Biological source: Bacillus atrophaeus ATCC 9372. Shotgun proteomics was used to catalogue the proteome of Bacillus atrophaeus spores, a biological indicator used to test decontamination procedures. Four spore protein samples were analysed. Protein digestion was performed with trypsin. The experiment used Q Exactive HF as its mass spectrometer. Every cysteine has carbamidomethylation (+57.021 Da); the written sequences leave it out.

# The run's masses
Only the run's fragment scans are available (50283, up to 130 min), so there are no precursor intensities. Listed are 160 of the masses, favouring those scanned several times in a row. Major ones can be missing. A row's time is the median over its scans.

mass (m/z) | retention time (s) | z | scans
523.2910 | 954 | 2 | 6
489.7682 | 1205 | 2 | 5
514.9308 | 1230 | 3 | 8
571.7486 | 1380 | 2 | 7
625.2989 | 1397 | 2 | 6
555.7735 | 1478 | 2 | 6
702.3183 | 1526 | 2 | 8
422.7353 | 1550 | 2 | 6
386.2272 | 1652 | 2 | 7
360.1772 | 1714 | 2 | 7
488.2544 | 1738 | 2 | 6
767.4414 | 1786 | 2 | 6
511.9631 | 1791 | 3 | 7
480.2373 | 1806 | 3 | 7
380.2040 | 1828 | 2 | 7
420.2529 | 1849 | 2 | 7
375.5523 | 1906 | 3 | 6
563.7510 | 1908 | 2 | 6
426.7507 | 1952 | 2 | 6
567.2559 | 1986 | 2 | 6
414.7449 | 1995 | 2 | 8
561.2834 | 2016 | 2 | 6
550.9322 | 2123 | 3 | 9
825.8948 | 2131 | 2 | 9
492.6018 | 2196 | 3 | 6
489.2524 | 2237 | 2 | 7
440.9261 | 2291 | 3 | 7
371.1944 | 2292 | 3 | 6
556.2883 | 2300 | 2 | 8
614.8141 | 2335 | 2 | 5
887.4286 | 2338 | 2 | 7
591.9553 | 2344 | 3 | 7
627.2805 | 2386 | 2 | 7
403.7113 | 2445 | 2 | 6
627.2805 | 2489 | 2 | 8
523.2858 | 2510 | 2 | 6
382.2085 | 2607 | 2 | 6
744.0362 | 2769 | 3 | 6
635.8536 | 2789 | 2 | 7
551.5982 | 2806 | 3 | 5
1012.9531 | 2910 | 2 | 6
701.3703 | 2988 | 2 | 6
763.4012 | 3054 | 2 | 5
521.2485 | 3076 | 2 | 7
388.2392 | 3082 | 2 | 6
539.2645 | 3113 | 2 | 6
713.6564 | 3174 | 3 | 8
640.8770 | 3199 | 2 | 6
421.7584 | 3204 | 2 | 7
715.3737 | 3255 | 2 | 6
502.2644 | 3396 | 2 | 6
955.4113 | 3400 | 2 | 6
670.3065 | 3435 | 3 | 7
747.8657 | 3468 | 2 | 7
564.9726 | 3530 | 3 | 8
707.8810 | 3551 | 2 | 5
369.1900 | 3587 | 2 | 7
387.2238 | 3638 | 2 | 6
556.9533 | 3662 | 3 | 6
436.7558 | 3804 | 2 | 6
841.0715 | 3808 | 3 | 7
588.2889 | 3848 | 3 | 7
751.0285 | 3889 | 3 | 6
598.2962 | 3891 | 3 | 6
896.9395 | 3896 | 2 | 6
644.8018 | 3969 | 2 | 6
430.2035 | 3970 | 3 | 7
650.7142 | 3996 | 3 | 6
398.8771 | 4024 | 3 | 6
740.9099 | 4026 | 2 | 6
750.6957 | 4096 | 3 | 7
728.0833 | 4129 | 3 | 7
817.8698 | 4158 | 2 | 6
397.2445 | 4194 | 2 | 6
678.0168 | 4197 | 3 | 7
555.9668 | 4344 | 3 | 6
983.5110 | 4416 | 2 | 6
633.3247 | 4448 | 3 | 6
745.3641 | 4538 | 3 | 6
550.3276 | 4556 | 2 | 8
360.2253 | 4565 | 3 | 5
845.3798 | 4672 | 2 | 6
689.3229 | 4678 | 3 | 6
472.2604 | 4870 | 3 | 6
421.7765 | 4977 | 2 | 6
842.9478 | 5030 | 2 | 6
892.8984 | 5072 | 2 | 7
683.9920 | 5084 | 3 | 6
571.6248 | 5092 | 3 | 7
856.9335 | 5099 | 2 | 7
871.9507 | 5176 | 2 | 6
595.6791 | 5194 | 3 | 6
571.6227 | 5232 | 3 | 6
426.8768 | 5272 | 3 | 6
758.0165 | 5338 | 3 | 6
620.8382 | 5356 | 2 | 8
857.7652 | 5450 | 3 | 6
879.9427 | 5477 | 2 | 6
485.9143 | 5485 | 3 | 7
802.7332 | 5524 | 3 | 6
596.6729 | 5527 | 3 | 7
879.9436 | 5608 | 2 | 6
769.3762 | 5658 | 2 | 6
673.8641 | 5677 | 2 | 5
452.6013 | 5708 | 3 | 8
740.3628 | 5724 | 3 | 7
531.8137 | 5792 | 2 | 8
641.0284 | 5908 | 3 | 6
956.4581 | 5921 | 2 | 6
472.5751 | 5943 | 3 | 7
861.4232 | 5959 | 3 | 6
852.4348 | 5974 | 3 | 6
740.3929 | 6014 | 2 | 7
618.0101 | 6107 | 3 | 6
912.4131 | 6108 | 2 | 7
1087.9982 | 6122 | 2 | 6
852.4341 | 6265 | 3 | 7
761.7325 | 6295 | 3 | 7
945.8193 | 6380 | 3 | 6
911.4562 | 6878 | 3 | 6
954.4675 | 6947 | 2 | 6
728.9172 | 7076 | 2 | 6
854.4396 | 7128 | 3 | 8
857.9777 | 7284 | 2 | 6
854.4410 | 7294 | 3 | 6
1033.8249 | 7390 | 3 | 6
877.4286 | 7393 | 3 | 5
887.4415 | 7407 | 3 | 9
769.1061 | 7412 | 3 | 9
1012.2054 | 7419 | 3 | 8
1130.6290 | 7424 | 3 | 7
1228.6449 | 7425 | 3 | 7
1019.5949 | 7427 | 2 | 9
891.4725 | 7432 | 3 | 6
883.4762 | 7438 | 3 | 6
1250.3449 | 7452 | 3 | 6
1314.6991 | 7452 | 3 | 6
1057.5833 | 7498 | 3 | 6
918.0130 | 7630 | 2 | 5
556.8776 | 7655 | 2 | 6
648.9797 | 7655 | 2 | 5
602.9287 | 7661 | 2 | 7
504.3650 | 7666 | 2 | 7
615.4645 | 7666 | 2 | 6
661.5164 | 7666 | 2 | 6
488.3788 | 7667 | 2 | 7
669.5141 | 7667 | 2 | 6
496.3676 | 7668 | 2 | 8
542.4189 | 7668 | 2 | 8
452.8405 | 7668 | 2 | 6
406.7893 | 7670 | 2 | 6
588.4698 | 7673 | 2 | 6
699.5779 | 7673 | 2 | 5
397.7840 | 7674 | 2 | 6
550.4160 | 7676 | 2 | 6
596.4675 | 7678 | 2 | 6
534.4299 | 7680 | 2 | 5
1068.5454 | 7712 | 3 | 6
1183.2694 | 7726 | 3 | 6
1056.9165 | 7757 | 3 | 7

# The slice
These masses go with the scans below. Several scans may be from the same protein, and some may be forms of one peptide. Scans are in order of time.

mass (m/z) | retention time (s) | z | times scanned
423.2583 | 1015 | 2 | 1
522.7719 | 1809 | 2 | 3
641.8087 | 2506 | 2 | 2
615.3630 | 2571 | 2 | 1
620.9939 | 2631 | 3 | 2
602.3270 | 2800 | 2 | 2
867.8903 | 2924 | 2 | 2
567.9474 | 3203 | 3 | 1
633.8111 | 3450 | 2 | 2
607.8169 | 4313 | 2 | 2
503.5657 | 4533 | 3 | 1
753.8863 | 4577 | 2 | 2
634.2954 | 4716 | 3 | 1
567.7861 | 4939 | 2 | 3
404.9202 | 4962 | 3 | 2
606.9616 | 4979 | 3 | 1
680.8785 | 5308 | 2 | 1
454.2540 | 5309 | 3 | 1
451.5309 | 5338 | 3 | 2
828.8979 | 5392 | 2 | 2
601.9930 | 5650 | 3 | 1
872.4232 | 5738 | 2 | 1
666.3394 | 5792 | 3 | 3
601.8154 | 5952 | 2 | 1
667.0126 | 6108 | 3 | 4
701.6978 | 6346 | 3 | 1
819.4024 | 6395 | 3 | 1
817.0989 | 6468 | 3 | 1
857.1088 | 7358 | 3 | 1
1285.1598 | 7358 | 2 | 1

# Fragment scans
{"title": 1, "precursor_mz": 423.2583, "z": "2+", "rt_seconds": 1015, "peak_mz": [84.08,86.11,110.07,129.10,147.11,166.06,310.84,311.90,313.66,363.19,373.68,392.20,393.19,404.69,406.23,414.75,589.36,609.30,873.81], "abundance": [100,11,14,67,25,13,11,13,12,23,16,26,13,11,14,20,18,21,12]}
Possible sequences:
1. KQLLSEK (prob. 95%)
Peak labels: 84.08 is imm K-NH3, 129.10 is y1-H2O, 147.11 is y1, 363.19 is y3, 414.75 is p-NH3++, 589.36 is y5

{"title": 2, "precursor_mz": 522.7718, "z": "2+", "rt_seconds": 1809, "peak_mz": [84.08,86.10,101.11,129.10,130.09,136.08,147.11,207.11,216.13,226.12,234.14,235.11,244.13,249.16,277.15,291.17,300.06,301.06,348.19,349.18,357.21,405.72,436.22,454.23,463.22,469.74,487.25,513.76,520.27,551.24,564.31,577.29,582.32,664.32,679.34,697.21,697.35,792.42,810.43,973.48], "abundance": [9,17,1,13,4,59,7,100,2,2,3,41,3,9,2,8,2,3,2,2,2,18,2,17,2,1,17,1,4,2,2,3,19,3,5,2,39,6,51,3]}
Possible sequences:
1. AYLDKYGSK (prob. 99%)
Peak labels: 207.11 is a2, 136.08 is imm Y, 810.43 is y7, 235.11 is b2, 697.35 is y6, 582.32 is y5, 405.72 is y7++, 86.10 is imm L/I, 487.25 is y8++, 454.23 is y4, 129.10 is y1-H2O, 249.16 is internal-YL-CO, 84.08 is imm K-NH3, 291.17 is y3, 147.11 is y1, 792.42 is y7-H2O, 679.34 is y6-H2O, 130.09 is y1-NH3, 520.27 is internal-YLDK, 234.14 is y2, 244.13 is internal-DK, 348.19 is b3, 277.15 is internal-YL, 357.21 is internal-LDK, 564.31 is y5-H2O, 436.22 is y4-H2O, 463.22 is b4, 216.13 is y2-H2O, 349.18 is y6++, 101.11 is imm K, 513.76 is p-H2O++

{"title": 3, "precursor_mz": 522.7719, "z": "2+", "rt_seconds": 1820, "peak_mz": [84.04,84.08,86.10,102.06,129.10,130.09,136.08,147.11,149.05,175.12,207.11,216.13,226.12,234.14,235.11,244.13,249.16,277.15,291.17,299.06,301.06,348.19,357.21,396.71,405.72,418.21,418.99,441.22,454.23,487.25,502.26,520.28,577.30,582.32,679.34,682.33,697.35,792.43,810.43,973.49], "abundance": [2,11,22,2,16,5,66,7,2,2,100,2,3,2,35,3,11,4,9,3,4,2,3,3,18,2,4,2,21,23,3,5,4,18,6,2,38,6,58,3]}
The same precursor as scan 2 and at about the same time. Recurring here: scan 2's y2, y3, y4, y5, y6, y7, y7++ and y8++.
Possible sequences:
1. AYLDKYGSK (prob. 99%)
Peak labels: 207.11 is a2, 136.08 is imm Y, 810.43 is y7, 697.35 is y6, 235.11 is b2, 487.25 is y8++, 86.10 is imm L/I, 454.23 is y4, 582.32 is y5, 405.72 is y7++, 129.10 is y1-H2O, 84.08 is imm K-NH3, 249.16 is internal-YL-CO, 291.17 is y3, 147.11 is y1, 792.43 is y7-H2O, 679.34 is y6-H2O, 130.09 is y1-NH3, 520.28 is internal-YLDK, 277.15 is internal-YL, 357.21 is internal-LDK, 396.71 is y7-H2O++, 973.49 is y8, 244.13 is internal-DK, 234.14 is y2, 216.13 is y2-H2O, 348.19 is b3

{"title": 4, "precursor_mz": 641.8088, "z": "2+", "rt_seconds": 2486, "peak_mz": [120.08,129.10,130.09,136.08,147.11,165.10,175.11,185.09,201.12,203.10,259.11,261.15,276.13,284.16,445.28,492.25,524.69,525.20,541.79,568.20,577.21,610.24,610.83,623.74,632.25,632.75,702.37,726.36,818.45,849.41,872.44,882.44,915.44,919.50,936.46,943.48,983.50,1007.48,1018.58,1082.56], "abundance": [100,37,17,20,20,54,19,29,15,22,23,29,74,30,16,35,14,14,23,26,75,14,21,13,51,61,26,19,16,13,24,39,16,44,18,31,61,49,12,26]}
Possible sequences:
1. FQASM(ox)GAEAINK (prob. 99%)
Peak labels: 120.08 is imm F, 276.13 is b2, 1007.48 is y10, 129.10 is y1-H2O, 943.48 is y10-CH4SO, 261.15 is y2, 702.37 is y7, 259.11 is b2-NH3, 147.11 is y1, 130.09 is y1-NH3, 445.28 is y4, 849.41 is y8

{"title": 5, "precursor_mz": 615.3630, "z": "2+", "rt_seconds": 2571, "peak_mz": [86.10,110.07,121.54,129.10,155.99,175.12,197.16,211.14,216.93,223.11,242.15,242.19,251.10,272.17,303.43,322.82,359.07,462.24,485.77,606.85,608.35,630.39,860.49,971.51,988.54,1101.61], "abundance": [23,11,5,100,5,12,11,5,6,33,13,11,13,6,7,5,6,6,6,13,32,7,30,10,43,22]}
Possible sequences:
1. KIQTETQLLR (prob. 99%)
Peak labels: 988.54 is y8, 860.49 is y7, 86.10 is imm L/I, 1101.61 is y9, 242.15 is internal-IQ, 606.85 is p-NH3++, 175.12 is y1, 242.19 is b2, 971.51 is y8-NH3, 630.39 is y5, 485.77 is y8-H2O++

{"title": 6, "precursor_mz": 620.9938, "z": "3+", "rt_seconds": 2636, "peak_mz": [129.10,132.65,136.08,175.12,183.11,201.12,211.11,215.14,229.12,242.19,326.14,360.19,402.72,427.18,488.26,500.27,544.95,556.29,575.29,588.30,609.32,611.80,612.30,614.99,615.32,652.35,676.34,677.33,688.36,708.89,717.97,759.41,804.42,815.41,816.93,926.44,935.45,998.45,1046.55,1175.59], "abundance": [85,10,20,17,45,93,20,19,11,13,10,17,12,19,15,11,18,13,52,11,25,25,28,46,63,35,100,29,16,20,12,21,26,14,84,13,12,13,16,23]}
Possible sequences:
1. EVDTLKEELKTSQGQR (prob. 99%)
Peak labels: 676.34 is y6, 201.12 is a2, 816.93 is y14++, 615.32 is p-NH3+++, 575.29 is y5, 614.99 is p-H2O+++, 652.35 is y11++, 804.42 is y7, 1175.59 is y10, 759.41 is y13++, 211.11 is b2-H2O, 708.89 is y12++, 427.18 is b4-H2O, 215.14 is internal-TL, 544.95 is y14+++, 175.12 is y1, 360.19 is y3, 1046.55 is y9, 488.26 is y4, 815.41 is b7, 242.19 is internal-LK, 926.44 is b8-H2O, 402.72 is y7++, 500.27 is internal-LKEE, 588.30 is y10++, 229.12 is b2, 326.14 is b3-H2O

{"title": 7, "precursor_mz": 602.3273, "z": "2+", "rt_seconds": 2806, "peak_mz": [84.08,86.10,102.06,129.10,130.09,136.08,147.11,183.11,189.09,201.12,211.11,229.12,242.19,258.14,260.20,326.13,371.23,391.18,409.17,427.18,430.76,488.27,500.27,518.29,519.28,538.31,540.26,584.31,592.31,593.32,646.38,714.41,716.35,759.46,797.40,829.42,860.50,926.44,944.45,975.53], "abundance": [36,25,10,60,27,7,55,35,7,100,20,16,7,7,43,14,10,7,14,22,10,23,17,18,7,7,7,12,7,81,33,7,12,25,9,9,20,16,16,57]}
Against scan 6, the neutral mass is about 657.32 Da lighter. The peaks in common include scan 6's b2. Shifted by that mass, divided by the ion's charge: that scan's y13++ to 430.76 (y7++ here), y14++ to 488.27 (y8++ here).
Possible sequences:
1. EVDTLKEELK (prob. 99%)
Peak labels: 201.12 is a2, 593.32 is p-H2O++, 129.10 is y1-H2O, 975.53 is y8, 147.11 is y1, 260.20 is y2, 84.08 is imm K-NH3, 646.38 is y5, 130.09 is y1-NH3, 86.10 is imm L/I, 759.46 is y6, 488.27 is y8++, 427.18 is b4-H2O, 211.11 is b2-H2O, 860.50 is y7, 500.27 is y4-H2O, 944.45 is b8, 229.12 is b2, 926.44 is b8-H2O, 326.13 is b3-H2O, 430.76 is y7++, 371.23 is y3-H2O, 102.06 is a1, 797.40 is b7-H2O, 258.14 is internal-KE, 540.26 is b5-H2O, 242.19 is y2-H2O

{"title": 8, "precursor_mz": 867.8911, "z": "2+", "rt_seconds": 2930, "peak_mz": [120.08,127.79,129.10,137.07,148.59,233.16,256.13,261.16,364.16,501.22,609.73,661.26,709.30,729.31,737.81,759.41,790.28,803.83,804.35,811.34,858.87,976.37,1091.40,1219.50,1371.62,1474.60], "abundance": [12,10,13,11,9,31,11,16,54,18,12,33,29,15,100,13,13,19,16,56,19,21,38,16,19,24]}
Possible sequences:
1. IFGPTKDWECHCGK (prob. 99%)
Peak labels: 737.81 is y12++, 811.34 is y13++, 364.16 is y3, 1091.40 is y8, 661.26 is y5, 233.16 is a2, 709.30 is y11++, 1474.60 is y12, 976.37 is y7, 1371.62 is b11, 858.87 is p-H2O++, 501.22 is y4, 261.16 is b2, 1219.50 is y9, 729.31 is y12-NH3++, 790.28 is y6, 129.10 is y1-H2O, 759.41 is b7, 120.08 is imm F, 256.13 is internal-GPT

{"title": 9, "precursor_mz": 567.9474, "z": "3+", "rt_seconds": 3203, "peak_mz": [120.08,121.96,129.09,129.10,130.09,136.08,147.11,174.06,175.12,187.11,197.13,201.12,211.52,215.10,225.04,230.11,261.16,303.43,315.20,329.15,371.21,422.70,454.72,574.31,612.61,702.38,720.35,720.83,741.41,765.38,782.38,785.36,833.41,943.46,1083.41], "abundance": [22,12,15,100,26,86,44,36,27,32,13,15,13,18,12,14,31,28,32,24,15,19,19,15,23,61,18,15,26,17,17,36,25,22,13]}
Relative to scan 4, this peptide measures about 419.22 Da heavier. Recurring here: that scan's y1, y2 and y7.
Possible sequences:
1. YGSKFQASMGAEAINK (prob. 90%)
Peak labels: 129.10 is y1-H2O, 136.08 is imm Y, 702.38 is y7, 147.11 is y1, 261.16 is y2, 130.09 is y1-NH3, 833.41 is y8, 329.15 is internal-GAEA, 120.08 is imm F, 782.38 is b7, 574.31 is y5

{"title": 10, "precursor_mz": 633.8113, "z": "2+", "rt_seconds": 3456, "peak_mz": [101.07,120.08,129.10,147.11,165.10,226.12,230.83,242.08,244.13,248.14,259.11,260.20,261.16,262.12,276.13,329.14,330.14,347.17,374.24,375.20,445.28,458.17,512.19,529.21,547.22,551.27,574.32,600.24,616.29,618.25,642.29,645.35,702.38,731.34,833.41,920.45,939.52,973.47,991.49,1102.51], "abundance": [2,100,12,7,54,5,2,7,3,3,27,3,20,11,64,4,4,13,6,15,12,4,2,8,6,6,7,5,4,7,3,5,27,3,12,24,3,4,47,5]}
Against scan 4, the neutral mass is about 16.00 Da lighter. Shared peaks include scan 4's b2, y1, y2, y4 and y7. Moved by the same mass: scan 4's y8 to 833.41, y10 to 991.49.
Possible sequences:
1. FQASMGAEAINK (prob. 99%)
Peak labels: 120.08 is imm F, 276.13 is b2, 991.49 is y10, 259.11 is b2-NH3, 702.38 is y7, 920.45 is y9, 261.16 is y2, 347.17 is b3, 445.28 is y4, 833.41 is y8, 129.10 is y1-H2O, 147.11 is y1, 574.32 is y5, 374.24 is y3, 551.27 is y11-H2O++, 645.35 is y6, 329.14 is internal-GAEA, 973.47 is y10-H2O, 330.14 is b3-NH3, 244.13 is y2-NH3, 248.14 is a2, 101.07 is imm Q

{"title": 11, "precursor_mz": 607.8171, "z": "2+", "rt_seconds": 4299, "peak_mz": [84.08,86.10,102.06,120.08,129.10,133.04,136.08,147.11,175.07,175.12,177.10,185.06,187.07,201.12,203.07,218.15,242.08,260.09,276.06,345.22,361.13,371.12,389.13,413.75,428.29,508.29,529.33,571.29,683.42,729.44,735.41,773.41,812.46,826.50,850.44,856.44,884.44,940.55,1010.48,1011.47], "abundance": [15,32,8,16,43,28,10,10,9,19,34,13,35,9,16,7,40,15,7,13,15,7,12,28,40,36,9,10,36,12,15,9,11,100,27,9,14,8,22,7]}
Possible sequences:
1. DSGEPSLTPLAK (prob. 99%)
Peak labels: 826.50 is y8, 129.10 is y1-H2O, 428.29 is y4, 242.08 is b3-H2O, 187.07 is internal-GE, 86.10 is imm L/I, 413.75 is y8++, 203.07 is b2, 84.08 is imm K-NH3, 260.09 is b3, 361.13 is a4, 185.06 is b2-H2O, 389.13 is b4, 729.44 is y7, 147.11 is y1, 175.07 is a2, 529.33 is y5, 201.12 is y2-NH3, 102.06 is imm E, 371.12 is b4-H2O, 218.15 is y2
Probable second peptide in the scan: GFCDQVYAVR/2 at m/z 607.78, with 175.12 is y1, 345.22 is y3, 508.29 is y4, 735.41 is y6, 850.44 is y7, 1010.48 is y8

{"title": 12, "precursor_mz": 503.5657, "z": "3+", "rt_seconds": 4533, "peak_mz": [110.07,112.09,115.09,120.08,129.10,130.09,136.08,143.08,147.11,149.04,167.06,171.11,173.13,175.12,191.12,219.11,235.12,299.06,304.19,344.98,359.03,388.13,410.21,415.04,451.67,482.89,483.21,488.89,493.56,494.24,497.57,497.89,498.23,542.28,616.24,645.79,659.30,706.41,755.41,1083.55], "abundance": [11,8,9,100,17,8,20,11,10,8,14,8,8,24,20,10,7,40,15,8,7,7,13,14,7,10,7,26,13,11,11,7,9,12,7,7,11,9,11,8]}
Possible sequences:
1. FATSDLNDLYRR and a calcium ion in place of two protons (+37.947 Da), position not fixed by the fragments (prob. 40%)
2. something else (prob. 60%)
Peak labels: 120.08 is imm F, 175.12 is y1, 136.08 is imm Y, 191.12 is a2, 304.19 is y4++, 494.24 is y7++, 497.57 is p-H2O+++, 219.11 is b2, 498.23 is p-NH3+++ M+1, 112.09 is imm R-NH3, 645.79 is y10++, 497.89 is p-NH3+++

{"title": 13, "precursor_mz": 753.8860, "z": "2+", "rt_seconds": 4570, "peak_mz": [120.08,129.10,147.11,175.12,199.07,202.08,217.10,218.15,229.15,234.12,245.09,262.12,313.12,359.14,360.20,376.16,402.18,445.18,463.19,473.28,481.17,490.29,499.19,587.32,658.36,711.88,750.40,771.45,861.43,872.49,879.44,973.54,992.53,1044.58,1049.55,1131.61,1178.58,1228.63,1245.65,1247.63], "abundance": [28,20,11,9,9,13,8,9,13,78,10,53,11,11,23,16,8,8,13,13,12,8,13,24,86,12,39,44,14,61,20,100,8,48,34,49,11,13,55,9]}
Possible sequences:
1. NFNSATTIANLGQR (prob. 99%)
Peak labels: 973.54 is y9, 658.36 is y6, 234.12 is a2, 872.49 is y8, 1245.65 is y12, 262.12 is b2, 1131.61 is y11, 1044.58 is y10, 771.45 is y7, 120.08 is imm F, 587.32 is y5, 360.20 is y3, 376.16 is b3, 202.08 is internal-NS, 1228.63 is y12-NH3, 473.28 is y4, 463.19 is b4, 359.14 is b3-NH3, 245.09 is b2-NH3, 175.12 is y1, 445.18 is b4-H2O
Probable second peptide in the scan: EGGSEGIEPYLETK/2 at m/z 754.86, with 147.11 is y1, 490.29 is y4, 750.40 is y6, 879.44 is y7, 992.53 is y8, 1049.55 is y9

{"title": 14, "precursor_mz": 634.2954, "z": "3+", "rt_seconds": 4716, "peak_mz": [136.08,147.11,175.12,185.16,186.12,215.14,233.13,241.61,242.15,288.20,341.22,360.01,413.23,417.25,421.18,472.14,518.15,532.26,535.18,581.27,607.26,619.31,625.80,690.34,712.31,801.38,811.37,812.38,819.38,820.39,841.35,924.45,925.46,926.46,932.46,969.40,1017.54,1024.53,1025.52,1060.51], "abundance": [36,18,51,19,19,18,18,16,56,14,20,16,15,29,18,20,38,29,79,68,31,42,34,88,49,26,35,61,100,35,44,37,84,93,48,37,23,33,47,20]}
Possible sequences:
1. HTDINMEQLEASDELR (prob. 99%)
Peak labels: 819.38 is y7, 690.34 is y6, 581.27 is b5, 242.15 is internal-QL, 175.12 is y1, 712.31 is b6, 932.46 is y8, 841.35 is b7, 619.31 is y5, 969.40 is b8, 532.26 is y4, 417.25 is y3, 801.38 is y7-H2O, 1060.51 is y9, 421.18 is b7++, 288.20 is y2

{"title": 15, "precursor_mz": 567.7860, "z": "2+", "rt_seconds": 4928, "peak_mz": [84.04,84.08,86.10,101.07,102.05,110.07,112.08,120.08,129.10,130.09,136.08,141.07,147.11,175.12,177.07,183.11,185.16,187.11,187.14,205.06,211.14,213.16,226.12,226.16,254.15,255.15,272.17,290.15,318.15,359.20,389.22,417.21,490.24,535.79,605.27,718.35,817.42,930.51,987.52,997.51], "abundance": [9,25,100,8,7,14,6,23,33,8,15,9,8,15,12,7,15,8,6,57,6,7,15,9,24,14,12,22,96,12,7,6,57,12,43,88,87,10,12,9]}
Possible sequences:
1. M(ox)GLVLDMSPR (prob. 99%)
Peak labels: 86.10 is imm L/I, 318.15 is b3, 718.35 is y6, 817.42 is y7, 205.06 is b2, 490.24 is y4, 605.27 is y5, 254.15 is b3-CH4SO, 290.15 is a3, 185.16 is internal-LV-CO, 175.12 is y1, 255.15 is y2-NH3, 272.17 is y2, 177.07 is a2, 987.52 is y9, 359.20 is y3, 535.79 is p-CH4SO++, 930.51 is y8, 141.07 is b2-CH4SO, 213.16 is internal-LV, 417.21 is b4

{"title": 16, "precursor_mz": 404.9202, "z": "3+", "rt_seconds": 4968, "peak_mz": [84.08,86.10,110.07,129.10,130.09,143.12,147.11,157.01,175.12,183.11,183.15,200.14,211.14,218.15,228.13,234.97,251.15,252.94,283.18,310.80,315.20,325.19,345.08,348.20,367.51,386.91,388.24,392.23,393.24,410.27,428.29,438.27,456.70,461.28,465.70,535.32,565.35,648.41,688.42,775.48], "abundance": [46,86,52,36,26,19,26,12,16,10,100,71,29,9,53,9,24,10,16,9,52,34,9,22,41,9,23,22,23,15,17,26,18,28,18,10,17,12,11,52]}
Possible sequences:
1. PINIPIHLPAK (prob. 99%)
Peak labels: 183.15 is a2, 86.10 is imm L/I, 200.14 is y2-H2O, 228.13 is internal-IN, 110.07 is imm H, 315.20 is y3, 775.48 is y7, 84.08 is imm K-NH3, 129.10 is y1-H2O, 325.19 is b3, 211.14 is b2, 461.28 is internal-IPIH, 438.27 is b4, 130.09 is y1-NH3, 147.11 is y1, 251.15 is internal-IH, 393.24 is b7++, 388.24 is y7++, 348.20 is internal-PIH, 428.29 is y4, 565.35 is y5, 283.18 is y5++, 410.27 is y4-H2O, 648.41 is b6, 535.32 is b5, 218.15 is y2

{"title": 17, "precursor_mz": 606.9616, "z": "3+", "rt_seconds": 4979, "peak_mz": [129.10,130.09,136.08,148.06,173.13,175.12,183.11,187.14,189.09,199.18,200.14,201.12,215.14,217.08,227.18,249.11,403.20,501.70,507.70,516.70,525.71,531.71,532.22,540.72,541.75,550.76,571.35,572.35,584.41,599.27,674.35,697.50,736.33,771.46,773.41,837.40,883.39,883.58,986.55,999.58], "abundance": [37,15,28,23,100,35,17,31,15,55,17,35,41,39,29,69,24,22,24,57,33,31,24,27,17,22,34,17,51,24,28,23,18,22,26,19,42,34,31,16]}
Possible sequences:
1. QVLESEHIFVMDESR (prob. 60%)
2. something else (prob. 40%)
Peak labels: 883.39 is y7, 175.12 is y1, 403.20 is b7-H2O++, 837.40 is y14-NH3++, 736.33 is y6, 200.14 is a2

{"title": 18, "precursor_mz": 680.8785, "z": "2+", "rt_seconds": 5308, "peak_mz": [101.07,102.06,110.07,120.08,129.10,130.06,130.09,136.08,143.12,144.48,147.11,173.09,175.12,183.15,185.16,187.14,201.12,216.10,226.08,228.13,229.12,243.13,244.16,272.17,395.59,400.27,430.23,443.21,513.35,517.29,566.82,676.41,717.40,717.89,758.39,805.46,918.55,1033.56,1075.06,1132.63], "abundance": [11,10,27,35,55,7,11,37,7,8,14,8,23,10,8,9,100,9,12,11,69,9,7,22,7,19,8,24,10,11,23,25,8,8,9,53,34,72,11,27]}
Possible sequences:
1. DIVDIEYIKPR (prob. 99%)
Peak labels: 201.12 is a2, 1033.56 is y8, 229.12 is b2, 805.46 is y6, 136.08 is imm Y, 918.55 is y7, 1132.63 is y9, 676.41 is y5, 443.21 is b4, 175.12 is y1, 566.82 is y9++, 272.17 is y2, 400.27 is y3, 517.29 is y8++, 102.06 is imm E, 513.35 is y4, 243.13 is internal-IE

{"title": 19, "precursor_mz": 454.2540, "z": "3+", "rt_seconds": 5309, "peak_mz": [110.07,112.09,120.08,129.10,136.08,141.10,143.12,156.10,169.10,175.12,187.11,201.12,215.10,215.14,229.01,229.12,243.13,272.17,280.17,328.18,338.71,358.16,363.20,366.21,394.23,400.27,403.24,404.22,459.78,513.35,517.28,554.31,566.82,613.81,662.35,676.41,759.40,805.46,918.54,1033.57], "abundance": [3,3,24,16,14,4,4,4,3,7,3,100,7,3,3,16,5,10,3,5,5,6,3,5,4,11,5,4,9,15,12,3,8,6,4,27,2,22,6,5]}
Same neutral mass as scan 18, at another charge and at about the same time. The peaks in common include scan 18's y3, y4, y5, y6, y7, y8, y8++ and y9++.
Possible sequences:
1. DIVDIEYIKPR (prob. 99%)
Peak labels: 201.12 is a2, 676.41 is y5, 805.46 is y6, 229.12 is b2, 513.35 is y4, 136.08 is imm Y, 517.28 is y8++, 400.27 is y3, 272.17 is y2, 459.78 is y7++, 566.82 is y9++, 215.10 is internal-VD, 175.12 is y1, 918.54 is y7, 358.16 is internal-DIE, 338.71 is y5++, 1033.57 is y8, 328.18 is b3, 243.13 is internal-IE, 403.24 is y6++, 394.23 is y6-H2O++, 215.14 is internal-IE-CO, 187.11 is internal-VD-CO, 112.09 is imm R-NH3

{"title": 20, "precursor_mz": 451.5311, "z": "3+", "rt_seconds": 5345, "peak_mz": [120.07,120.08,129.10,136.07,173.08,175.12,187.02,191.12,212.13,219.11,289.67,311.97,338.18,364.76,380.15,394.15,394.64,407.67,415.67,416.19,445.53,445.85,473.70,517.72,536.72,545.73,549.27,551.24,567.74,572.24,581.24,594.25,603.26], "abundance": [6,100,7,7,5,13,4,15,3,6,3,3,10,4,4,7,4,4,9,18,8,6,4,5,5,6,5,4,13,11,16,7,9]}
Possible sequences:
1. FATSDLNDLYR and a calcium ion in place of two protons (+37.947 Da), position not fixed by the fragments (prob. 90%)
Peak labels: 120.08 is imm F, 416.19 is y6++, 191.12 is a2, 567.74 is y9++, 175.12 is y1, 338.18 is y2, 603.26 is y10++, 445.53 is p-H2O+++, 594.25 is y10-H2O++, 136.07 is imm Y, 219.11 is b2, 445.85 is p-NH3+++, 407.67 is y6-NH3++, 473.70 is y7++

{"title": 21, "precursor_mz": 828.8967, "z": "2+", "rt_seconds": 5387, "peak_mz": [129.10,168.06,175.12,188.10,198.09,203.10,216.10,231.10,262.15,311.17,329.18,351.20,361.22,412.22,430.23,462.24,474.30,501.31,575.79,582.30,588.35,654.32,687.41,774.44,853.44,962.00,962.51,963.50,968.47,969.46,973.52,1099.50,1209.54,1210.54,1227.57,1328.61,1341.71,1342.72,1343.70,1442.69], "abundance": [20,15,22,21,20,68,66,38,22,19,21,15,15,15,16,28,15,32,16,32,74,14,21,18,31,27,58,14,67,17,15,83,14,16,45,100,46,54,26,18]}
Possible sequences:
1. NTLTQMDSYELVSR (prob. 99%)
Peak labels: 1328.61 is y11, 1099.50 is y9, 968.47 is y8, 216.10 is b2, 1227.57 is y10, 853.44 is y7, 175.12 is y1, 262.15 is y2, 188.10 is a2, 329.18 is b3, 198.09 is b2-H2O, 311.17 is b3-H2O, 1210.54 is y10-NH3, 430.23 is b4, 412.22 is b4-H2O, 474.30 is y4, 361.22 is y3

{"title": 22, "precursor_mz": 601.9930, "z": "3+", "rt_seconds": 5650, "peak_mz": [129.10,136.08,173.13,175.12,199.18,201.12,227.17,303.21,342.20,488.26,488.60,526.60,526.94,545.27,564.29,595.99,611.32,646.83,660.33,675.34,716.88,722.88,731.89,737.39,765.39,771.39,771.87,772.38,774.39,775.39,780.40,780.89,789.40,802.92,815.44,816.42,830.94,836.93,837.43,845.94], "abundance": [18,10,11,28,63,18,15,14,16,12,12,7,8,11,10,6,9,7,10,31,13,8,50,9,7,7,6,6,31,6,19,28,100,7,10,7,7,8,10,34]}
Possible sequences:
1. LLDLGAPSIIVQNEKR with a calcium ion in place of two protons (+37.947 Da) (unlocalised) (prob. 90%)
Peak labels: 789.40 is y14++, 199.18 is a2, 731.89 is y13++, 845.94 is y15++, 675.34 is y12++, 780.89 is y14-NH3++, 175.12 is y1, 780.40 is y14-H2O++, 201.12 is internal-SI, 342.20 is b3, 227.17 is b2, 303.21 is y2, 488.60 is y13+++ M+1, 488.26 is y13+++, 173.13 is internal-SI-CO, 837.43 is y15-NH3++, 564.29 is y15+++, 611.32 is y10++, 836.93 is y15-H2O++, 722.88 is y13-H2O++, 526.94 is y14+++ M+1, 646.83 is y11++, 526.60 is y14+++, 595.99 is p-H2O+++

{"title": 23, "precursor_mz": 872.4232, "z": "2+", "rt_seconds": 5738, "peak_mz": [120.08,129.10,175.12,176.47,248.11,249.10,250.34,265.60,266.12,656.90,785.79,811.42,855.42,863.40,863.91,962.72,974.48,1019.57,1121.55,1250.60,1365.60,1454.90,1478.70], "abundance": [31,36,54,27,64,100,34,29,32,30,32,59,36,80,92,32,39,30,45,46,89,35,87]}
Possible sequences:
1. QHLDEFYTTFSSIR (prob. 90%)
Peak labels: 249.10 is b2-NH3, 863.91 is p-H2O++ M+1, 1365.60 is y11, 1478.70 is y12, 863.40 is p-H2O++, 248.11 is b2-H2O, 811.42 is y7, 175.12 is y1, 1250.60 is y10, 1121.55 is y9, 974.48 is y8, 266.12 is b2, 120.08 is imm F

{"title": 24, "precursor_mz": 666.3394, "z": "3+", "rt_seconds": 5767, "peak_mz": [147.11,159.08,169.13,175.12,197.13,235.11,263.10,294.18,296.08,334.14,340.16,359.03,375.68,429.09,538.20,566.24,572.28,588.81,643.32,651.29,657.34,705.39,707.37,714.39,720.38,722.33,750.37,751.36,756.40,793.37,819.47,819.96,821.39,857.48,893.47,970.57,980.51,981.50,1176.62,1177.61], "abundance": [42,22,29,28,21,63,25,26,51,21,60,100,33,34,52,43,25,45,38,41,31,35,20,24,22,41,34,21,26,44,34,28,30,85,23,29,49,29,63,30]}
Possible sequences:
1. M(ox)GHIE(-h2o)LAAPVSHIWYFK (prob. 85%)
2. something else (prob. 15%)
Peak labels: 1176.62 is y9, 340.16 is b6++, 588.81 is y9++, 566.24 is b5, 147.11 is y1, 643.32 is y4, 375.68 is b7++, 821.39 is b8, 1177.61 is b12-CH4SO, 294.18 is y2, 756.40 is y5, 893.47 is y6, 720.38 is internal-PVSHIW

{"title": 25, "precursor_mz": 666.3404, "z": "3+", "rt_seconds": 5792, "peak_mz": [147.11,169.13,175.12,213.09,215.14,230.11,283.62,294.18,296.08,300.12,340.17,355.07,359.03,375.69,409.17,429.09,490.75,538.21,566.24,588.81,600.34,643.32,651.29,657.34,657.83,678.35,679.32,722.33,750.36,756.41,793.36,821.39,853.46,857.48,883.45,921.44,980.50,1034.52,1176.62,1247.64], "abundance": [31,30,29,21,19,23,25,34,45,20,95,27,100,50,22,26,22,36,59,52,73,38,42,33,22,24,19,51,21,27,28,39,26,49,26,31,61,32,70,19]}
Same precursor as scan 24 and at about the same time. Shared peaks include scan 24's b7++, b8, y1, y2, y4, y5, y9 and y9++.
Possible sequences:
1. M(ox)GHIE(-h2o)LAAPVSHIWYFK (prob. 85%)
2. something else (prob. 15%)
Peak labels: 340.17 is b6++, 1176.62 is y9, 980.50 is y7, 566.24 is b5, 588.81 is y9++, 375.69 is b7++, 821.39 is b8, 643.32 is y4, 294.18 is y2, 147.11 is y1, 756.41 is y5, 283.62 is b5++, 490.75 is y7++, 750.36 is b7, 679.32 is b6, 1247.64 is y10

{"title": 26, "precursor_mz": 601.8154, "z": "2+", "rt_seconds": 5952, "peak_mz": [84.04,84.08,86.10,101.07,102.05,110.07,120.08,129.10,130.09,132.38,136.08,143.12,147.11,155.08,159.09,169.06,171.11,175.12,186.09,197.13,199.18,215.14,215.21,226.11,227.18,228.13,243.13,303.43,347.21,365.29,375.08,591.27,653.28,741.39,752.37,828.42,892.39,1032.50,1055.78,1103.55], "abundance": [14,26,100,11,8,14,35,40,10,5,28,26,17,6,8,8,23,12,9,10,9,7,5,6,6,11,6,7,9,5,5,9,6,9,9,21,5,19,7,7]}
Possible sequences:
1. VAGFSSFGGFVK (prob. 99%)
Peak labels: 129.10 is y1-H2O, 120.08 is imm F, 143.12 is a2, 84.08 is imm K-NH3, 171.11 is b2, 828.42 is y8, 1032.50 is y10, 147.11 is y1, 228.13 is b3, 130.09 is y1-NH3, 741.39 is y7, 1103.55 is y11

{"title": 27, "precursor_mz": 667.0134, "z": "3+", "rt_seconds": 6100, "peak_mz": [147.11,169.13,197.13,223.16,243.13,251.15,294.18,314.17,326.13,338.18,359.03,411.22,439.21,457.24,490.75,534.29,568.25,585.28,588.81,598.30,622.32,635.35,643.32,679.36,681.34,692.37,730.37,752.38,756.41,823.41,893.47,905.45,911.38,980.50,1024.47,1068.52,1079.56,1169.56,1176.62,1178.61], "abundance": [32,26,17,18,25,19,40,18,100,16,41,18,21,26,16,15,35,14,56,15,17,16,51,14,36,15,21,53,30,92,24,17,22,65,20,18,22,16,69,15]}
Against scan 25, this peptide measures about 2.02 Da heavier. The peaks in common include that scan's y1, y2, y4, y5, y7, y7++, y9 and y9++. Moved by the same mass: that scan's b5 to 568.25, b6 to 681.34, b7 to 752.38, b8 to 823.41.
Possible sequences:
1. MGHIELAAPVSHIWYFK (prob. 99%)
Peak labels: 326.13 is b3, 823.41 is b8, 1176.62 is y9, 980.50 is y7, 588.81 is y9++, 752.38 is b7, 643.32 is y4, 294.18 is y2, 681.34 is b6, 568.25 is b5, 147.11 is y1, 756.41 is y5, 457.24 is y3, 169.13 is internal-PV-CO, 243.13 is internal-IE, 893.47 is y6, 1079.56 is y8, 439.21 is b4, 251.15 is internal-HI, 411.22 is a4, 223.16 is internal-HI-CO, 314.17 is internal-ELA, 197.13 is internal-PV, 622.32 is b12++, 338.18 is internal-SHI, 490.75 is y7++

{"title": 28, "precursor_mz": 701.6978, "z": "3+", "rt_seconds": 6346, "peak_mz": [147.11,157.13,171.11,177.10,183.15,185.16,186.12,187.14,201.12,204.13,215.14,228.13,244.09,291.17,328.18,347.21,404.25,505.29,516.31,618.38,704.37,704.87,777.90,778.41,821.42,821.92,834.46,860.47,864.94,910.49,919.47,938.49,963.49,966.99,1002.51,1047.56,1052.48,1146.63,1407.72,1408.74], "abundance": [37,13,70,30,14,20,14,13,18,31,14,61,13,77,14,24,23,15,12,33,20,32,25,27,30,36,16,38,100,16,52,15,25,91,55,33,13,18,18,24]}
Against scan 26, this peptide measures about 900.46 Da heavier. The peaks in common include that scan's b2, b3 and y1.
Possible sequences:
1. VAGFSSFGGFVKGEDLTISGK (prob. 99%)
Peak labels: 864.94 is y17++, 966.99 is y19++, 291.17 is y3, 171.11 is b2, 228.13 is b3, 1002.51 is y20++, 919.47 is y9, 147.11 is y1, 821.92 is y16++ M+1, 1047.56 is y10, 618.38 is y6, 704.87 is y14++ M+1, 204.13 is y2, 821.42 is y16++, 778.41 is y15++ M+1, 777.90 is y15++, 404.25 is y4, 704.37 is y14++, 1407.72 is y14, 1146.63 is y11, 201.12 is internal-IS, 938.49 is y18++, 505.29 is y5, 186.12 is y2-H2O, 215.14 is internal-LT, 187.14 is internal-LT-CO

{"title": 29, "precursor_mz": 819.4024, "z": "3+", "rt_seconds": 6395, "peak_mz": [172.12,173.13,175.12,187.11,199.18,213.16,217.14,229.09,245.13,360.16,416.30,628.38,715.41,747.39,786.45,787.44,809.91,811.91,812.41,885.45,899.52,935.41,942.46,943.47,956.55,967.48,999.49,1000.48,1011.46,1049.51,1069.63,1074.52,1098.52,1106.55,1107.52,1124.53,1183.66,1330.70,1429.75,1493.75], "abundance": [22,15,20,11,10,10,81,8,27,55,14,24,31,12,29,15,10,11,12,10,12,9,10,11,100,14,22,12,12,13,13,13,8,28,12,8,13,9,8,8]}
Possible sequences:
1. MLDVNNFEYM(ox)NIGLASPDKIR (prob. 99%)
Peak labels: 956.55 is y9, 217.14 is a2, 360.16 is b3, 715.41 is y6, 786.45 is y7, 1106.55 is y19++, 245.13 is b2, 628.38 is y5, 999.49 is y17++, 175.12 is y1, 416.30 is y3, 1183.66 is y11, 1069.63 is y10, 812.41 is y14++ M+1, 899.52 is y8, 747.39 is y13++, 811.91 is y14++, 885.45 is y15++, 942.46 is y16++, 1330.70 is y12, 229.09 is internal-NN, 1493.75 is y13

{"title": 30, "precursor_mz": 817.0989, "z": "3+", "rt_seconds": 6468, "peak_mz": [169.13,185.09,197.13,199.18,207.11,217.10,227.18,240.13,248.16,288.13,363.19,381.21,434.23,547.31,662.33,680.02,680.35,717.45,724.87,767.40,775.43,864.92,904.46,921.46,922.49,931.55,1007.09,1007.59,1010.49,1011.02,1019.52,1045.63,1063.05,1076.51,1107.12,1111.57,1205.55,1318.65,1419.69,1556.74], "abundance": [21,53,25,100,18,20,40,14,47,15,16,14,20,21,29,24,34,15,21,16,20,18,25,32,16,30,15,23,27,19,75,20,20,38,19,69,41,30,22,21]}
Possible sequences:
1. LLPSPVLTAHTIEGDEIDLADTK at M+1 (prob. 99%)
Peak labels: 199.18 is a2, 1019.52 is y19++, 1111.57 is y21++, 185.09 is internal-PS, 248.16 is y2, 1205.55 is y11, 227.18 is b2, 1076.51 is y10, 921.46 is y17++, 1318.65 is y12, 662.33 is y6, 904.46 is y8, 197.13 is internal-PV, 1419.69 is y13, 1556.74 is y14, 169.13 is internal-PV-CO, 547.31 is y5, 1063.05 is y20++, 434.23 is y4, 775.43 is y7, 1011.02 is y19-NH3++, 864.92 is y16++, 363.19 is y3, 381.21 is internal-PSPV

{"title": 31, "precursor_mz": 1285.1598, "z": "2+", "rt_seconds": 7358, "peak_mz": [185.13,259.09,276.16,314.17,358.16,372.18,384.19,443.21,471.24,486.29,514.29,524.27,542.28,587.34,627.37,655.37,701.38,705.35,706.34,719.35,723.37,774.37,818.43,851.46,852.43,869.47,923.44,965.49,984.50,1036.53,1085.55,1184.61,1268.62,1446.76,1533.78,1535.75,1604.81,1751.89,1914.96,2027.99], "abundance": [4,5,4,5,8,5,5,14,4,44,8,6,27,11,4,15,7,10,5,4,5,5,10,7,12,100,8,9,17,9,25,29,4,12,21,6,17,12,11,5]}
Possible sequences:
1. ALEEVIYFASYVVTDPANTPLEK (prob. 99%)
Peak labels: 869.47 is y8, 486.29 is y4, 1184.61 is y11, 542.28 is b5, 1085.55 is y10, 1533.78 is y14, 984.50 is y9, 1604.81 is y15, 655.37 is b6, 443.21 is b4, 1751.89 is y16, 1446.76 is y13, 587.34 is y5, 1914.96 is y17, 818.43 is b7, 965.49 is b8, 1036.53 is b9, 514.29 is a5, 358.16 is internal-EEV, 701.38 is y6, 851.46 is y8-H2O, 524.27 is b5-H2O, 314.17 is b3, 372.18 is internal-LEE, 259.09 is internal-EE, 384.19 is internal-PANT, 185.13 is b2, 1268.62 is b11-H2O, 471.24 is internal-LEEV, 276.16 is y2, 627.37 is a6

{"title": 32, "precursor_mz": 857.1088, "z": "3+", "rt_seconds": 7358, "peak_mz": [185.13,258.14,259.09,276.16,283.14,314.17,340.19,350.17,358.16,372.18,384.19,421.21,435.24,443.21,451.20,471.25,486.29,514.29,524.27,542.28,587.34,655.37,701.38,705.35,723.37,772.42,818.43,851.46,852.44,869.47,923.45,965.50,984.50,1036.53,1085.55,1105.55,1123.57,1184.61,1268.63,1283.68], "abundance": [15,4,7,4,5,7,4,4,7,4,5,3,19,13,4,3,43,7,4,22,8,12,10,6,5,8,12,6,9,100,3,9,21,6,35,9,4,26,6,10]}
Same neutral mass as scan 31, in a different charge state and at about the same time. Recurring here: that scan's y2, y4, y5, y6, y8, y9, y10 and y11.
Possible sequences:
1. ALEEVIYFASYVVTDPANTPLEK (prob. 99%)
Peak labels: 869.47 is y8, 486.29 is y4, 1085.55 is y10, 1184.61 is y11, 542.28 is b5, 984.50 is y9, 435.24 is y8++, 185.13 is b2, 443.21 is b4, 655.37 is b6, 818.43 is b7, 1283.68 is y12, 701.38 is y6, 965.50 is b8, 852.44 is y8-NH3, 1105.55 is b10-H2O, 587.34 is y5, 772.42 is y7, 514.29 is a5, 314.17 is b3, 259.09 is internal-EE, 358.16 is internal-EEV, 1036.53 is b9, 851.46 is y8-H2O, 1268.63 is b11-H2O, 283.14 is internal-PAN, 384.19 is internal-PANT, 1123.57 is b10, 350.17 is internal-SYV, 276.16 is y2, 258.14 is y2-H2O, 372.18 is internal-LEE, 524.27 is b5-H2O, 471.25 is internal-LEEV, 421.21 is internal-ASYV

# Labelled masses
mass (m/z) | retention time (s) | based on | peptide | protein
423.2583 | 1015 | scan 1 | KQLLSEK | rpoC
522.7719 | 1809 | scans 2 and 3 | AYLDKYGSK | rpoC
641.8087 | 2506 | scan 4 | FQASM(ox)GAEAINK | rpoC
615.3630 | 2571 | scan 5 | KIQTETQLLR | metAA
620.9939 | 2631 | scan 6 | EVDTLKEELKTSQGQR | rpoC
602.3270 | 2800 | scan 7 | EVDTLKEELK | rpoC
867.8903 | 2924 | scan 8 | IFGPTKDWECHCGK | rpoC
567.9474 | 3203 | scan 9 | YGSKFQASMGAEAINK | rpoC
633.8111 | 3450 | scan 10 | FQASMGAEAINK | rpoC
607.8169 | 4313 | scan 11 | DSGEPSLTPLAK | YIEGIA domain-containing protein (A0ABN3ZDC6)
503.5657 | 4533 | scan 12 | FATSDLNDLYRR + a calcium ion in place of two protons (+37.947 Da) (site open) (only a guess) | rpoC, if the peptide is right
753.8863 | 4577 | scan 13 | NFNSATTIANLGQR | YIEGIA domain-containing protein (A0ABN3ZDC6)
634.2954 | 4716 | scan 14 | HTDINMEQLEASDELR | metAA
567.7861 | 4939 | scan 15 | M(ox)GLVLDMSPR | rpoC
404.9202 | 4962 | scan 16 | PINIPIHLPAK | metAA
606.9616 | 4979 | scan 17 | QVLESEHIFVMDESR (uncertain) | metAA, if the peptide is right
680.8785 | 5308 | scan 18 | DIVDIEYIKPR | YIEGIA domain-containing protein (A0ABN3ZDC6)
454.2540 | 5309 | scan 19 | DIVDIEYIKPR | YIEGIA domain-containing protein (A0ABN3ZDC6)
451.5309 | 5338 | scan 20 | FATSDLNDLYR plus a calcium ion in place of two protons (+37.947 Da), site not determined | rpoC
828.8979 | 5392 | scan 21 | NTLTQMDSYELVSR | YIEGIA domain-containing protein (A0ABN3ZDC6)
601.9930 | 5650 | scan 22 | LLDLGAPSIIVQNEKR and a calcium ion in place of two protons (+37.947 Da), position not fixed by the fragments | rpoC
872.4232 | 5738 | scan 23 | QHLDEFYTTFSSIR | metAA
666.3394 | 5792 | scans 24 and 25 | M(ox)GHIE(-h2o)LAAPVSHIWYFK | rpoC
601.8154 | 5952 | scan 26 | VAGFSSFGGFVK | YhbE (A0ABN3Z6F1)
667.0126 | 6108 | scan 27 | MGHIELAAPVSHIWYFK | rpoC
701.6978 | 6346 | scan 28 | VAGFSSFGGFVKGEDLTISGK | YhbE (A0ABN3Z6F1)
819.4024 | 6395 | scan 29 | MLDVNNFEYM(ox)NIGLASPDKIR | rpoC
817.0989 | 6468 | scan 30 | LLPSPVLTAHTIEGDEIDLADTK at M+1 | YhbE (A0ABN3Z6F1)
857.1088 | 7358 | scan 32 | ALEEVIYFASYVVTDPANTPLEK | rpoC
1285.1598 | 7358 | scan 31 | ALEEVIYFASYVVTDPANTPLEK | rpoC

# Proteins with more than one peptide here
- Scans 1, 2, 3, 4, 6, 7, 8, 9, 10, 15, 20, 22, 24, 25, 27, 29, 31 and 32: 13 peptides of DNA-directed RNA polymerase subunit beta' (rpoC, A0ABM5M3F4). These scans cover residues 1-21, 51-64, 92-108, 114-153, 157-177, 187-202, 249-259 and 271-286 of its 1199 residues. Scan 12 may belong here too.
- Scans 5, 14, 16 and 23: 4 peptides of Homoserine O-acetyltransferase (metAA, A0ABM5LY34). These scans cover residues 2-12, 47-56, 83-96 and 194-209 of its 301 residues. Scan 17 may belong here too.
- Scans 11, 13, 18, 19 and 21: 4 peptides of YIEGIA domain-containing protein (BATR1942_09300, A0ABN3ZDC6). These scans cover residues 85-98, 158-168, 206-219 and 235-246 of its 297 residues.
- Scans 26, 28 and 30: 3 peptides of YhbE (BATR1942_02070, A0ABN3Z6F1). These scans cover residues 92-112 and 174-196 of its 236 residues.